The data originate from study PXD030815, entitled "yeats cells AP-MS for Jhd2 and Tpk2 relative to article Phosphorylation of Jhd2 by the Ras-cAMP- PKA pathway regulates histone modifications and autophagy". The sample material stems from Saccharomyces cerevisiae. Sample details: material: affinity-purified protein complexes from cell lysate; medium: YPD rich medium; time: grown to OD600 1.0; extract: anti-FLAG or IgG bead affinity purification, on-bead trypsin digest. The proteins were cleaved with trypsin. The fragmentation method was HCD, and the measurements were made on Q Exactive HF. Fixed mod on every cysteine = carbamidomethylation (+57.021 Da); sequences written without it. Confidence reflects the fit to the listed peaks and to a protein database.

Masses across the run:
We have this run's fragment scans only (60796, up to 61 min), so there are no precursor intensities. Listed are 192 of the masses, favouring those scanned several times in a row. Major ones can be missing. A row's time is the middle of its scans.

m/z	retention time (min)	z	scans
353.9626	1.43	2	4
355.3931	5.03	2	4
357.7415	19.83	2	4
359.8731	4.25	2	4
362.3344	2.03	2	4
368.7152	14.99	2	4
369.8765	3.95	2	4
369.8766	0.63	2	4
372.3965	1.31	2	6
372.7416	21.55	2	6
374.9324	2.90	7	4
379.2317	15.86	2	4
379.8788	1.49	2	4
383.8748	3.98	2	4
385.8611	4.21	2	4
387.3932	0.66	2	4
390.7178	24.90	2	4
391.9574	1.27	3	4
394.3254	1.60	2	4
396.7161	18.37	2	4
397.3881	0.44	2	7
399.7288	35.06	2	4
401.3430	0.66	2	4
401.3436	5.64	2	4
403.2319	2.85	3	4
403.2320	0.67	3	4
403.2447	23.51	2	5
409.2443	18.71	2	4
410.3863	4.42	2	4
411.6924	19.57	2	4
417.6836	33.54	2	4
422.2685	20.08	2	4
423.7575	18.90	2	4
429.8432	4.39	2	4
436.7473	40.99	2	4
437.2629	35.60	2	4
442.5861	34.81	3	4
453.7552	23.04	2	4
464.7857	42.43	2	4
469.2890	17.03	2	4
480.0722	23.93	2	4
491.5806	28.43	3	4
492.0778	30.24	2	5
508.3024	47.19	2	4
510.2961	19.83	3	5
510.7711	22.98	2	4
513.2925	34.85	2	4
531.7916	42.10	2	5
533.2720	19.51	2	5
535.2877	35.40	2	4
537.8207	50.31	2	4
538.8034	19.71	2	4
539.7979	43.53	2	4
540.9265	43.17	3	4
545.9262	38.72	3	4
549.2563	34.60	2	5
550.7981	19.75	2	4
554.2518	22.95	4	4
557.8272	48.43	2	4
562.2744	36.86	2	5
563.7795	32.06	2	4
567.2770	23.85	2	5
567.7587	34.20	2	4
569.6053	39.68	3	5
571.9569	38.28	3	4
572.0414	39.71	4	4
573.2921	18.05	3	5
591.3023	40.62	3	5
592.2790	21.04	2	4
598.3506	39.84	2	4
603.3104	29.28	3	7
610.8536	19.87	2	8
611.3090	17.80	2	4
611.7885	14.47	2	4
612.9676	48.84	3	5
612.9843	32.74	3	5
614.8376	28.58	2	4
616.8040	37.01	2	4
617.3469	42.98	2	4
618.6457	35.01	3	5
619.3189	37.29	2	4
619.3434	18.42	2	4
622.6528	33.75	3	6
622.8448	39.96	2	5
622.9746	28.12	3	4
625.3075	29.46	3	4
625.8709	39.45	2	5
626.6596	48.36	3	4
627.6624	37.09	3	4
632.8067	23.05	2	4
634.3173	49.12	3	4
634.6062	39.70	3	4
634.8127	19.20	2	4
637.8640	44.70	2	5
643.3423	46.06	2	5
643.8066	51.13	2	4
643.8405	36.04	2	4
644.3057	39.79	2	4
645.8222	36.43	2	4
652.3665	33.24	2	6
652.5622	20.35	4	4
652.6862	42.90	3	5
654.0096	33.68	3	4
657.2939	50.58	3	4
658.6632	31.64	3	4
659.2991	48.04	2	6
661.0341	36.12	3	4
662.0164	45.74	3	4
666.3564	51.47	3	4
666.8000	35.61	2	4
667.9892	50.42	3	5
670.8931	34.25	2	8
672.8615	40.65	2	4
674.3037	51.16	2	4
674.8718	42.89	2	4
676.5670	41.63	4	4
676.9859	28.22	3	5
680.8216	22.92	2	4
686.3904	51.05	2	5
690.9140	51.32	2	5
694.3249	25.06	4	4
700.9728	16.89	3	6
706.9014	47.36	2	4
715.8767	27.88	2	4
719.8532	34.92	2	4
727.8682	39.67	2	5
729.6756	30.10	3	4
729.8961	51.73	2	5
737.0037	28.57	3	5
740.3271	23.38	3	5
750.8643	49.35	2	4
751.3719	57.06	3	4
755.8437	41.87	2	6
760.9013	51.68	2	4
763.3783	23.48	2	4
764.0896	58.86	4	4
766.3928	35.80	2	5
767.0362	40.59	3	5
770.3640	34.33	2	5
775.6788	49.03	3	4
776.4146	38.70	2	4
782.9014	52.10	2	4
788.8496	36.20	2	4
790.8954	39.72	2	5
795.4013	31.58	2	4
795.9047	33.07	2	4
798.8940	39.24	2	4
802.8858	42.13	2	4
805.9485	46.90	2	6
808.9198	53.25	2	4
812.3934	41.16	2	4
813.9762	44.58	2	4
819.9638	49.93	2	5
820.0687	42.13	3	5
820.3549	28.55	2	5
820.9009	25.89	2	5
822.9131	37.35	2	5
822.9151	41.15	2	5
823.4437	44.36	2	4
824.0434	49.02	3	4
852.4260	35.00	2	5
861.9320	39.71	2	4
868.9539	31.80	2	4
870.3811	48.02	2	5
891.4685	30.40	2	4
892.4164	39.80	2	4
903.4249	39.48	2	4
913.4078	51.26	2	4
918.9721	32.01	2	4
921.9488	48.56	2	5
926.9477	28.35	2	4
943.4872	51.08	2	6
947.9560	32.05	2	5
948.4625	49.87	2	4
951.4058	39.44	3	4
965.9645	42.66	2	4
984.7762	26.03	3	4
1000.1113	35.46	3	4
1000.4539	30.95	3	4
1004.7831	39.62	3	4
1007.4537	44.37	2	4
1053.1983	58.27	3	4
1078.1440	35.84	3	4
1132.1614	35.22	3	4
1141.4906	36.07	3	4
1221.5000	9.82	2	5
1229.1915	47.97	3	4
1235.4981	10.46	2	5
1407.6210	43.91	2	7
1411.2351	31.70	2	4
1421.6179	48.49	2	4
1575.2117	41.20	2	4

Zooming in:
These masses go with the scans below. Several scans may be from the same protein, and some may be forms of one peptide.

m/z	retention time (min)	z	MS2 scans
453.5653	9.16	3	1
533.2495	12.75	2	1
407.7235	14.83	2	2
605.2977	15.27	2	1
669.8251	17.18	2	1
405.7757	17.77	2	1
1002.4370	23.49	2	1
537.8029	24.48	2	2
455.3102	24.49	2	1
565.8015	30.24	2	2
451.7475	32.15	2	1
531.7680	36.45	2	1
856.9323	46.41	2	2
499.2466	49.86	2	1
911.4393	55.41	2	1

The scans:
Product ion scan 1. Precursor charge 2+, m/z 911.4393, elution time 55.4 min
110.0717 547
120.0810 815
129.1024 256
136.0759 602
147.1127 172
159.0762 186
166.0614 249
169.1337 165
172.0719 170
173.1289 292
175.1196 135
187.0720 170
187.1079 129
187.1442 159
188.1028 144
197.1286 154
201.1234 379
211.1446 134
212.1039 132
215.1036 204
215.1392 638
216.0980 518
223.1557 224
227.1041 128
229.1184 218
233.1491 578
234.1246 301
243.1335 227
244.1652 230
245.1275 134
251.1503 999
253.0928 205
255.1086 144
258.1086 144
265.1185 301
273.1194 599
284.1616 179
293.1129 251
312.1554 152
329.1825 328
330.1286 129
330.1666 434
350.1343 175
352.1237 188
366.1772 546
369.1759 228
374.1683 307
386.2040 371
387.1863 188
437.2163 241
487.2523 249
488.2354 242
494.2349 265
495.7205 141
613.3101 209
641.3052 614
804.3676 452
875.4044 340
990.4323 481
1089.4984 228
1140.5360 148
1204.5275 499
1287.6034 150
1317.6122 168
Interpreted peaks: y2 +TL (233.1491), b2 +LH (251.1503), b3 +D (366.1772), b4 +A (437.2163), b5 +G (494.2349), b6 +F (641.3052), b7 +Y (804.3676), b8 +A (875.4044), b9 +D (990.4323), b9 2+ (495.7205), b10 +V (1089.4984), b11 +D (1204.5275), b12 +L (1317.6122), y2-H2O (215.1392), y3-H2O (329.1825), y3-NH3 (330.1666), y4-H2O (386.2040), y4-NH3 (387.1863), y5-H2O (487.2523), y5-NH3 (488.2354), a2 (223.1557), a6 (613.3101), internal TG (159.0762), internal GN (172.0719), internal DA (187.0720), internal DV-CO (187.1079), internal NT-CO (188.1028), internal DL-CO (201.1234), internal DV (215.1036), internal NT (216.0980), internal DL (229.1184), internal HD (253.0928), internal TGN-H2O (255.1086), internal TGN (273.1194), internal DVD (330.1286), internal YAD (350.1343), internal TGNT (374.1683), Imm-H (110.0717), Imm-F (120.0810), Imm-Y (136.0759)
Match: LHDAGFYADVDLTGNTL
Confidence: confident, 99%
Also possible: none

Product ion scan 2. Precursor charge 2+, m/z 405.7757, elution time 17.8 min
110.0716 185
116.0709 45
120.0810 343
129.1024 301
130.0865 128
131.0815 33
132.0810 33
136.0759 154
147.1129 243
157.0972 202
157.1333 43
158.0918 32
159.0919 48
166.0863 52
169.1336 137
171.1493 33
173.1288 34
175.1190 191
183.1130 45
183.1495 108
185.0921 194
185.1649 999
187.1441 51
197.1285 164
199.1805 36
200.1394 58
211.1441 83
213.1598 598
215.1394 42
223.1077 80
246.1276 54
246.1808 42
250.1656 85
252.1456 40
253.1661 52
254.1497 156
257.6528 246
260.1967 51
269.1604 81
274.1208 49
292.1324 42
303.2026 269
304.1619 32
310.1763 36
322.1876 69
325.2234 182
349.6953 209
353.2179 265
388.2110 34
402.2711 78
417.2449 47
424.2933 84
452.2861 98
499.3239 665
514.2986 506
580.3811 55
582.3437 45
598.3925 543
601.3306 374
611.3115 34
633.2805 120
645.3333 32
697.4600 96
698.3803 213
Interpreted peaks: y1 +K (147.1129), y2 +V (246.1808), y3 +G (303.2026), y4 +V (402.2711), y5 +P (499.3239), y5 2+ (250.1656), y6 +V (598.3925), y7 +V (697.4600), b2 +LV (213.1598), y1-H2O (129.1024), y1-NH3 (130.0865), a2 (185.1649), internal PVG (254.1497), internal VPVG (353.2179)
Match: LVVPVGVK
Confidence: confident, 99%
Also possible: none

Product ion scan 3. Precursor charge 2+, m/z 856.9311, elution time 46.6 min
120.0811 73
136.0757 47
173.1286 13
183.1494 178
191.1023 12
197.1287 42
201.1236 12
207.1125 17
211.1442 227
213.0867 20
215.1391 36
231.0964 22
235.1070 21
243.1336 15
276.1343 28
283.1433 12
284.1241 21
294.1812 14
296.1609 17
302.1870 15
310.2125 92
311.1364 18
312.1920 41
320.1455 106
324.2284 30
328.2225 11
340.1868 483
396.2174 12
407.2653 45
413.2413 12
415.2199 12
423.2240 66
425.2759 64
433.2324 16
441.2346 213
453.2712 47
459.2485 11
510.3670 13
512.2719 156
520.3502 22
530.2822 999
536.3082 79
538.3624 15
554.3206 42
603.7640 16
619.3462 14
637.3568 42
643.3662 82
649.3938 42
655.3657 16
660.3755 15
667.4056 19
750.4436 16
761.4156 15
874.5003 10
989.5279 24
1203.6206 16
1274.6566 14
Interpreted peaks: y7 (761.4156), y8 +L (874.5003), y9 +D (989.5279), y11 +DV (1203.6206), y12 +A (1274.6566), b3 +AGF (276.1343), Imm-F (120.0811), Imm-Y (136.0757)
Match: AGFYADVDLTGNTLQK
Confidence: probable, 90%
Also possible: none

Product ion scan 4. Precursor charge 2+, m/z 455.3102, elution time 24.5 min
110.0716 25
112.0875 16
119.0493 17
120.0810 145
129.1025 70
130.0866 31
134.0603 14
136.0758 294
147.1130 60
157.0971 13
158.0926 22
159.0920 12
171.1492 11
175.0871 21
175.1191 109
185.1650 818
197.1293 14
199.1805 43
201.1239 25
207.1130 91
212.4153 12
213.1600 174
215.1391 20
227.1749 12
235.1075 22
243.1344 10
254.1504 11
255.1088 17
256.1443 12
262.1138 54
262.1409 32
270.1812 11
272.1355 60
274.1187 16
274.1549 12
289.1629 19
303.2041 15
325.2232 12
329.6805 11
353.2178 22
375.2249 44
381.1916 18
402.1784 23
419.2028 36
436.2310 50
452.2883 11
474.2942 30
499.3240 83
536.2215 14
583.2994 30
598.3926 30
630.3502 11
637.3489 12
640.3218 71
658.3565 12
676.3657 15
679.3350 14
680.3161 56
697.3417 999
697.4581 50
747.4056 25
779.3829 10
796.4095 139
Against scan 2, the neutral mass is about 99.07 Da heavier. Recurring here: that scan's y1, y3, y5, y6 and y7.
Interpreted peaks: y1 +K (147.1130), y3 +GV (303.2041), y5 +PV (499.3240), y6 +V (598.3926), y7 +V (697.4581), b2 +VL (213.1600), y1-H2O (129.1025), y1-NH3 (130.0866), a2 (185.1650), internal PVG (254.1504), internal VPVG (353.2178)
Match: VLVVPVGVK
Confidence: likely, 75%
Also possible: another sequence or form - unlikely, 25%

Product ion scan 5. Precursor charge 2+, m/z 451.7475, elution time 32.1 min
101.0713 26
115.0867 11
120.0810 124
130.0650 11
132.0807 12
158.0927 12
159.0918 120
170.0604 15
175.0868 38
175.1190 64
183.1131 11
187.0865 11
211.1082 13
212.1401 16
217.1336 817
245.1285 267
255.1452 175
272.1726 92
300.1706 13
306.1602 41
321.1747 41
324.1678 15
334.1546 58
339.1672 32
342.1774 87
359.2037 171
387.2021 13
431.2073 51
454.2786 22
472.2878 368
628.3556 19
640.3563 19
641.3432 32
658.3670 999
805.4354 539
Interpreted peaks: y1 +R (175.1190), y2 +P (272.1726), y3 +S (359.2037), y4 +L (472.2878), y5 +W (658.3670), y6 +F (805.4354), b2 +PF (245.1285), b3 +W (431.2073), y1-NH3 (158.0927), y2-NH3 (255.1452), y3-NH3 (342.1774), y4-H2O (454.2786), y5-H2O (640.3563), y5-NH3 (641.3432), y5-NH3 2+ (321.1747), a2 (217.1336), internal WL (300.1706), internal FW-CO (306.1602), internal FW (334.1546), internal WLS (387.2021), Imm-F (120.0810), Imm-W (159.0918)
Match: PFWLSPR
Confidence: confident, 99%
Also possible: none

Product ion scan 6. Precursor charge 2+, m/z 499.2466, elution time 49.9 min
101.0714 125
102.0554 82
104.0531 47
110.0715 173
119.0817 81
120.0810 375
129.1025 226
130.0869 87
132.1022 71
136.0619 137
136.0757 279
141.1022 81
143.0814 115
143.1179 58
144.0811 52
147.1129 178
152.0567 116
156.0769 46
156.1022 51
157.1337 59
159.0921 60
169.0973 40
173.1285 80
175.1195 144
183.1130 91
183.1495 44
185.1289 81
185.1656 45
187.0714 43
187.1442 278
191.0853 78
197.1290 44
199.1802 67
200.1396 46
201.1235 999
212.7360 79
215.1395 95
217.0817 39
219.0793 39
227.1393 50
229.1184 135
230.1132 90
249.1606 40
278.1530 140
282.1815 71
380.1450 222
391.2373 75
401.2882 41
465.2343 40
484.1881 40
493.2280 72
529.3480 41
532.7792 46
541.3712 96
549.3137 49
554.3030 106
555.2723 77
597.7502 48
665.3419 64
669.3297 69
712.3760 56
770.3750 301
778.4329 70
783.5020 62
Interpreted peaks: no ion series assigned
Match: no reliable match

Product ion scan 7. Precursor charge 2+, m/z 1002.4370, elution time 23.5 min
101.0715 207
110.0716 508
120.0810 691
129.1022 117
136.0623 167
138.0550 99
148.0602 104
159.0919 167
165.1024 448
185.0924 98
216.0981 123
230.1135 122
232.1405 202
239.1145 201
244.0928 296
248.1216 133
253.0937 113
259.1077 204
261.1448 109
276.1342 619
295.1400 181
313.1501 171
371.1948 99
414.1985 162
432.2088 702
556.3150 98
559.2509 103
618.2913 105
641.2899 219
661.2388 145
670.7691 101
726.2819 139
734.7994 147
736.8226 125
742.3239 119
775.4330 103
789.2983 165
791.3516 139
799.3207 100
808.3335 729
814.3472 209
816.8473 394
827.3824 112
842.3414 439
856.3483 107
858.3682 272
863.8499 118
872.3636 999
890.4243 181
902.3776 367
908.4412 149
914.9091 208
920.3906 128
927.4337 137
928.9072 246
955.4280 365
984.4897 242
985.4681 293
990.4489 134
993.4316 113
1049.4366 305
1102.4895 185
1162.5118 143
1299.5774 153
Interpreted peaks: y1 +E (148.0602), y2 +I (261.1448), y5 +HDQ (641.2899), y8 +FCT (1049.4366), y9 +I (1162.5118), y10 +H (1299.5774), b2 +FQ (276.1342), b7 (842.3414), b8 +I (955.4280), b9 +F (1102.4895), b13 2+ (808.3335), b14 2+ +Q (872.3636), b15 2+ +I (928.9072), y3-H2O (371.1948), y14-NH3 2+ (856.3483), b2-NH3 (259.1077), b13-H2O 2+ (799.3207), b14-NH3 2+ (863.8499), b15-NH3 2+ (920.3906), a7 (814.3472), a8 (927.4337), p-H2O 2+ (993.4316), internal QD-CO (216.0981), internal TH (239.1145), internal QD (244.0928), internal HD (253.0937), Imm-Q (101.0715), Imm-H (110.0716), Imm-F (120.0810)
Match: FQQDDAHIFCTHDQIE
Confidence: probable, 90%
Also possible: none

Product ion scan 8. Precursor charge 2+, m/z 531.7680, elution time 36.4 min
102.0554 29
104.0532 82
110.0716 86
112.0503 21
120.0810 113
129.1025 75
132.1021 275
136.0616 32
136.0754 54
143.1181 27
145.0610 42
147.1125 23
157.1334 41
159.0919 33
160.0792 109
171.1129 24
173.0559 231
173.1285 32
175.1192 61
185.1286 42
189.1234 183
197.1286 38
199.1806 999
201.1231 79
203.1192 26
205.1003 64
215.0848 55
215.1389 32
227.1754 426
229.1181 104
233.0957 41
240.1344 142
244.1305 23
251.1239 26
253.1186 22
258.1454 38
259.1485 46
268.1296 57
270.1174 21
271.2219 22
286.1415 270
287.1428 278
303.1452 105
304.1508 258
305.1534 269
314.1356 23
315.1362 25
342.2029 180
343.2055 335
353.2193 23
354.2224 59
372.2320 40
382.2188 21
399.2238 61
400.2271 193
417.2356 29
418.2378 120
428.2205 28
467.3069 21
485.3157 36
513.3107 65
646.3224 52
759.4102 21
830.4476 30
Interpreted peaks: y2 +HF (303.1452), y5 +LTE (646.3224), y6 +I (759.4102), y7 +A (830.4476), b2 +MT (233.0957), b2-H2O (215.0848), a2 (205.1003), Imm-E (102.0554), Imm-M (104.0532), Imm-H (110.0716), Imm-F (120.0810)
Match: MTAILTEHF
Confidence: likely, 65%
Also possible: another sequence or form - unlikely, 35%

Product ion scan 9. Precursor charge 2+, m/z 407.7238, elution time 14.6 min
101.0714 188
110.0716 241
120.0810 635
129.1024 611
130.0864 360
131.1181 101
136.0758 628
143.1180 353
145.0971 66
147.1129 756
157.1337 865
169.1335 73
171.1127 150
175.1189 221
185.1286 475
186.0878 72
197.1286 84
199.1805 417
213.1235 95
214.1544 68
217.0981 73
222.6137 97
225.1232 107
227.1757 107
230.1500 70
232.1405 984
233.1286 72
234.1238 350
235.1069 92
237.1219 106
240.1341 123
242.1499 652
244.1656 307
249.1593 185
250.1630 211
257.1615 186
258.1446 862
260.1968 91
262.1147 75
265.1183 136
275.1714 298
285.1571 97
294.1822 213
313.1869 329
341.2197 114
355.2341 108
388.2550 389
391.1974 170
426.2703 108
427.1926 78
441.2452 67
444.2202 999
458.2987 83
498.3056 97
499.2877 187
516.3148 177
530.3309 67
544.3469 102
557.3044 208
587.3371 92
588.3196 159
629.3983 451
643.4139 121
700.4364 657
Interpreted peaks: y1 +R (175.1189), y2 +G (232.1405), y4 +PD (444.2202), y4 2+ (222.6137), y5 +I (557.3044), b3 +SGL (258.1446), y4-NH3 (427.1926), b3-H2O (240.1341), a3 (230.1500)
Match: SGLIPDGR
Confidence: probable, 95%
Also possible: none

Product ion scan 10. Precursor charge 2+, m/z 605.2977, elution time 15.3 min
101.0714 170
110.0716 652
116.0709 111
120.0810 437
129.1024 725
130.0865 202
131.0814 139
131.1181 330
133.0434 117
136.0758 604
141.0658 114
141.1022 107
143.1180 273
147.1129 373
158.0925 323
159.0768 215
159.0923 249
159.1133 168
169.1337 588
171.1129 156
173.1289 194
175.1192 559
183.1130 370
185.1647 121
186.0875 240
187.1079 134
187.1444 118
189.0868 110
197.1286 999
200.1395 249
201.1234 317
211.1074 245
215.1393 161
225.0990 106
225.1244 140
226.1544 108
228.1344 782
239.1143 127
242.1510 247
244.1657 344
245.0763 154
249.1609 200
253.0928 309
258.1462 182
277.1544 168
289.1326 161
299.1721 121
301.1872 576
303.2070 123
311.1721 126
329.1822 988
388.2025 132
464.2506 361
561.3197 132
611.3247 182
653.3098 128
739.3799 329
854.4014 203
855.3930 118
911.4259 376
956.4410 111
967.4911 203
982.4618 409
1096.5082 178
Interpreted peaks: y1 +K (147.1129), y2 +P (244.1657), y3 +G (301.1872), y4 +Y (464.2506), y5 +F (611.3247), y7 +GA (739.3799), y8 +D (854.4014), y9 +G (911.4259), y10 +A (982.4618), y11 +N (1096.5082), b2 +IN (228.1344), b3 +A (299.1721), y1-H2O (129.1024), y1-NH3 (130.0865), y2-H2O (226.1544), b2-NH3 (211.1074), a2 (200.1395), Imm-F (120.0810), Imm-Y (136.0758)
Match: INAGDGAFYGPK
Confidence: confident, 99%
Also possible: none

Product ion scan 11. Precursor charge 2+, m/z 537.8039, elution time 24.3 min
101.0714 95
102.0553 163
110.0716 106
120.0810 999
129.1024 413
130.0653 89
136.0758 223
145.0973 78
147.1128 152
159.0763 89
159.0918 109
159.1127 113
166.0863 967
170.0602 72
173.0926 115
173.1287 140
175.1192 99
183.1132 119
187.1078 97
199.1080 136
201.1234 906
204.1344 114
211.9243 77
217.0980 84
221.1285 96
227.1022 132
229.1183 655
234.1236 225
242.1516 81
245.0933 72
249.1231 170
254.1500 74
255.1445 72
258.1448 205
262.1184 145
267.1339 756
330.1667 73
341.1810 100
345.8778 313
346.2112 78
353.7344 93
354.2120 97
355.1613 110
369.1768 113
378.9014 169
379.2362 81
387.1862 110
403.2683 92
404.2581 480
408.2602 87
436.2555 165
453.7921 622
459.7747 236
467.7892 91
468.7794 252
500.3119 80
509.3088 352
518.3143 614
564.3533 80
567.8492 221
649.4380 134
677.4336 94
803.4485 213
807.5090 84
Interpreted peaks: y1 +K (147.1128), y7 (803.4485), b2 +AT (173.0926), y1-H2O (129.1024), b3-H2O (254.1500), b4-H2O (341.1810), a2 (145.0973), Imm-E (102.0553)
Match: ATVSVEEVLK
Confidence: possible, 40%
Also possible: another sequence or form - possible, 60%

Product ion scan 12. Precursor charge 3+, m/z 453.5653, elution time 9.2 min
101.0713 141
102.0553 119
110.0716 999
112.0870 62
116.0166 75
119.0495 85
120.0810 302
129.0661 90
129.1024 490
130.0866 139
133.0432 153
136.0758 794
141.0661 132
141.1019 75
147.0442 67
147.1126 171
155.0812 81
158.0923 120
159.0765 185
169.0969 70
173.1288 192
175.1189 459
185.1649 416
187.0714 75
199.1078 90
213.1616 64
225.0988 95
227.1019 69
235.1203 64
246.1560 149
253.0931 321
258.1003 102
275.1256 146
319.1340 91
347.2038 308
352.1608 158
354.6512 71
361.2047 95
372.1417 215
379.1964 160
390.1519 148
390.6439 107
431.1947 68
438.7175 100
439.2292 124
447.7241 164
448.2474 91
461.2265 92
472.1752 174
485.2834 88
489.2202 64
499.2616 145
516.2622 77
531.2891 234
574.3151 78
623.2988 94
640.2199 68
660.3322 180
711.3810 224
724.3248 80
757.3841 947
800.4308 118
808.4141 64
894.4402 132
Interpreted peaks: y1 +R (175.1189), y2 +A (246.1560), y5 +GLS(fo) (531.2891), y6 +E (660.3322), y7 +P (757.3841), y7 2+ (379.1964), y8 +H (894.4402), y8 2+ (447.7241), y9 2+ +H (516.2622), y11 2+ +VD (623.2988), b2 +LV (213.1616), y1-NH3 (158.0923), y8-H2O 2+ (438.7175), a2 (185.1649), internal VDH (352.1608), internal DHH (390.1519), internal VDHH (489.2202), Imm-E (102.0553), Imm-H (110.0716), Imm-R-NH3 (112.0870)
Match: LVDHHPEGLS(fo)AR
Confidence: probable, 85%
Also possible: another sequence or form - unlikely, 15%

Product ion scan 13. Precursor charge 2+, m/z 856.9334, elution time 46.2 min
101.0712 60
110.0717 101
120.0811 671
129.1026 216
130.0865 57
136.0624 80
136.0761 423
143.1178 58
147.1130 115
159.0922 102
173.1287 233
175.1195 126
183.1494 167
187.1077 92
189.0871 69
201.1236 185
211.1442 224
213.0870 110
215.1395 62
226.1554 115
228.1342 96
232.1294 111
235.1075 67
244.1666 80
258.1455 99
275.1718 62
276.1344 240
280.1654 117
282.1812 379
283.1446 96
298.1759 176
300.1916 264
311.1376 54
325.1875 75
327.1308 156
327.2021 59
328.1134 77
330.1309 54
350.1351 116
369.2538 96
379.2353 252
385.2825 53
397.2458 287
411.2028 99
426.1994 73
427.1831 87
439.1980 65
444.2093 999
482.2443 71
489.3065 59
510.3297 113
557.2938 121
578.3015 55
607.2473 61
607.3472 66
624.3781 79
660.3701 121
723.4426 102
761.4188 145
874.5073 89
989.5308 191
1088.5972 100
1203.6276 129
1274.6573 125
The same precursor as scan 3 and at about the same time. The peaks in common include that scan's b3, y7, y8, y9, y11 and y12.
Interpreted peaks: y1 +K (147.1130), y2 +Q (275.1718), y4 +TL (489.3065), y6 +GN (660.3701), y7 +T (761.4188), y8 +L (874.5073), y9 +D (989.5308), y10 +V (1088.5972), y11 +D (1203.6276), y12 +A (1274.6573), b3 +AGF (276.1344), b4 +Y (439.1980), y1-H2O (129.1026), y1-NH3 (130.0865), y2-NH3 (258.1455), b6-H2O (607.2473), a2 (101.0712), a4 (411.2028), internal DVD (330.1309), internal YAD (350.1351), Imm-F (120.0811), Imm-Y (136.0761)
Match: AGFYADVDLTGNTLQK
Confidence: probable, 90%
Also possible: none

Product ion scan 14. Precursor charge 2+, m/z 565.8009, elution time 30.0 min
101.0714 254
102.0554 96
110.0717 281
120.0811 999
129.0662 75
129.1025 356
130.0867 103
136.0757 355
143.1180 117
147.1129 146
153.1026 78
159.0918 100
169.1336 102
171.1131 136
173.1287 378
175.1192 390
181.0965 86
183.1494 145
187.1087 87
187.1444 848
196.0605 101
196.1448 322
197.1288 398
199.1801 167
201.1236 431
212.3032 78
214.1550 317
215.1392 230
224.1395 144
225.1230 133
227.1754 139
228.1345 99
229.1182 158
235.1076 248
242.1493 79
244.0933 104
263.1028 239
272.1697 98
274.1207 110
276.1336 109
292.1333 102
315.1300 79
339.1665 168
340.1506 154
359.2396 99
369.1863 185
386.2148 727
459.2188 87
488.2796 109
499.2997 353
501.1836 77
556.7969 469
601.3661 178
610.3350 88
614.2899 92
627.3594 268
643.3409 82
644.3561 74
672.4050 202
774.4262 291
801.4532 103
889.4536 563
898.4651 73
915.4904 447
Interpreted peaks: y1 +R (175.1192), y3 +PN (386.2148), y4 +L (499.2997), y5 +Q (627.3594), y6 +F (774.4262), y7 +D (889.4536), b2 +QL (242.1493), y3-NH3 (369.1863), y5-NH3 (610.3350), b2-H2O (224.1395), b2-NH3 (225.1230), b3-H2O (339.1665), b3-NH3 (340.1506), b5-H2O (614.2899), a1 (101.0714), a2 (214.1550), p-H2O 2+ (556.7969), internal LD-CO (201.1236), internal LD (229.1182), internal DF-CO (235.1076), internal DF (263.1028), internal FQ (276.1336), Imm-F (120.0811)
Match: QLDFQLPNR
Confidence: confident, 99%
Also possible: none

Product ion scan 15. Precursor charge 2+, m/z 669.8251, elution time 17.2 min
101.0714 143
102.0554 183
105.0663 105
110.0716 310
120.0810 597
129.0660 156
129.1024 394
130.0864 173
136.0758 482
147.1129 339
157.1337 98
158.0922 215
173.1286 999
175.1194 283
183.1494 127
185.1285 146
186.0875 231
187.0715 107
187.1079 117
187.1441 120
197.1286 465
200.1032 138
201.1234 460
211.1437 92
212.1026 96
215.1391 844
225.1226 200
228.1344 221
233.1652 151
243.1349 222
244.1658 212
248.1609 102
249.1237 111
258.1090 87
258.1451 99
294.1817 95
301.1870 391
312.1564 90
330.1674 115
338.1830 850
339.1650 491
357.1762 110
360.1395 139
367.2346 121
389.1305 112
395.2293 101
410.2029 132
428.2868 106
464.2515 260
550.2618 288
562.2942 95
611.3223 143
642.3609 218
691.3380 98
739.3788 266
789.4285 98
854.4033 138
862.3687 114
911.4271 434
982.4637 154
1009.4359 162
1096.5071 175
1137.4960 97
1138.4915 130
Relative to scan 10, this peptide measures about 129.05 Da heavier. The peaks in common include scan 10's y3, y4, y5, y7, y8, y9, y10 and y11.
Interpreted peaks: y1 +K (147.1129), y2 +P (244.1658), y3 +G (301.1870), y4 +Y (464.2515), y5 +F (611.3223), y7 +GA (739.3788), y8 +D (854.4033), y9 +G (911.4271), y10 +A (982.4637), y11 +N (1096.5071), b2 +EI (243.1349), b3 +N (357.1762), y1-H2O (129.1024), y1-NH3 (130.0864), b2-H2O (225.1226), b3-H2O (339.1650), b4-H2O (410.2029), a1 (102.0554), a2 (215.1391), internal AG-CO (101.0714), internal AG (129.0660), internal NA-CO (158.0922), internal NA (186.0875), internal IN (228.1344), Imm-F (120.0810), Imm-Y (136.0758)
Match: EINAGDGAFYGPK
Confidence: probable, 90%
Also possible: none

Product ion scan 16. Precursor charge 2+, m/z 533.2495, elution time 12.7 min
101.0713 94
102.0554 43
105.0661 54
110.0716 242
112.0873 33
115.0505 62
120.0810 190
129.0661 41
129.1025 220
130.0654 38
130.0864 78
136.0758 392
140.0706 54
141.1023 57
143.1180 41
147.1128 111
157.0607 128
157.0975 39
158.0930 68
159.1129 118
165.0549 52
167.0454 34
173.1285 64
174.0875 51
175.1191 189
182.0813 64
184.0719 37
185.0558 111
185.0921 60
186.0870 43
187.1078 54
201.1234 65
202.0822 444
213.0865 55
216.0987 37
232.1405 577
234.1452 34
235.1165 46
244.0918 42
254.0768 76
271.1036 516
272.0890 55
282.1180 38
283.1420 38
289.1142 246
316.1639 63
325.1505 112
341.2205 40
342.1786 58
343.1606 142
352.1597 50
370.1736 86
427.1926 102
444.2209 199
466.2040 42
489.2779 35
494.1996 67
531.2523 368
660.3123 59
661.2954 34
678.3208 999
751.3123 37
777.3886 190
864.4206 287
Interpreted peaks: y1 +R (175.1191), y2 +G (232.1405), y4 +PD (444.2209), y5 +S (531.2523), y6 +F (678.3208), y7 +V (777.3886), y8 +S (864.4206), b2 +SN (202.0822), b3 +S (289.1142), y1-NH3 (158.0930), y4-NH3 (427.1926), y6-H2O (660.3123), y6-NH3 (661.2954), b2-H2O (184.0719), b2-NH3 (185.0558), b3-H2O (271.1036), b3-NH3 (272.0890), b4-H2O (370.1736), a2 (174.0875), internal SP-CO (157.0975), internal SV-CO (159.1129), internal SP (185.0921), internal SV (187.1078), internal PD (213.0865), Imm-R-NH3 (112.0873), Imm-F (120.0810)
Match: SNSVFSPDGR
Confidence: confident, 99%
Also possible: none

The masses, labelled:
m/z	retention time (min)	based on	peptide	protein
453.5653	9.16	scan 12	LVDHHPEGLS(fo)AR	PRE10
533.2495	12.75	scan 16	SNSVFSPDGR	PRE10
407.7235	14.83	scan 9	SGLIPDGR	PRE10
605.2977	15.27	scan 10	INAGDGAFYGPK	THS1
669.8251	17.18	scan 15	EINAGDGAFYGPK	THS1
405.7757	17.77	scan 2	LVVPVGVK	THS1
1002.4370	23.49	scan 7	FQQDDAHIFCTHDQIE	THS1
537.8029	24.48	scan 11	ATVSVEEVLK (only a guess)	THS1, if the peptide is right
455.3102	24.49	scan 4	VLVVPVGVK (uncertain)	THS1, if the peptide is right
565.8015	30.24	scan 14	QLDFQLPNR	THS1
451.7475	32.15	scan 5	PFWLSPR	THS1
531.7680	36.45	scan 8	MTAILTEHF (uncertain)	THS1, if the peptide is right
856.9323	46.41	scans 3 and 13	AGFYADVDLTGNTLQK	THS1
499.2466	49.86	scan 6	unlabelled	-
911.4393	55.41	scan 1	LHDAGFYADVDLTGNTL	THS1

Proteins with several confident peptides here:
- Scans 1, 2, 3, 5, 7, 10, 13, 14 and 15: 8 peptides of Threonine--tRNA ligase, cytoplasmic (THS1, P04801). These scans cover residues 465-480, 538-550, 569-577, 622-628, 631-638 and 650-668 of its 734 residues. Scans 4, 8 and 11 may belong here too.
- Scans 9, 12 and 16: 3 peptides of Probable proteasome subunit alpha type-7 (PRE10, P21242). These scans cover residues 11-20, 79-86 and 179-190 of its 288 residues.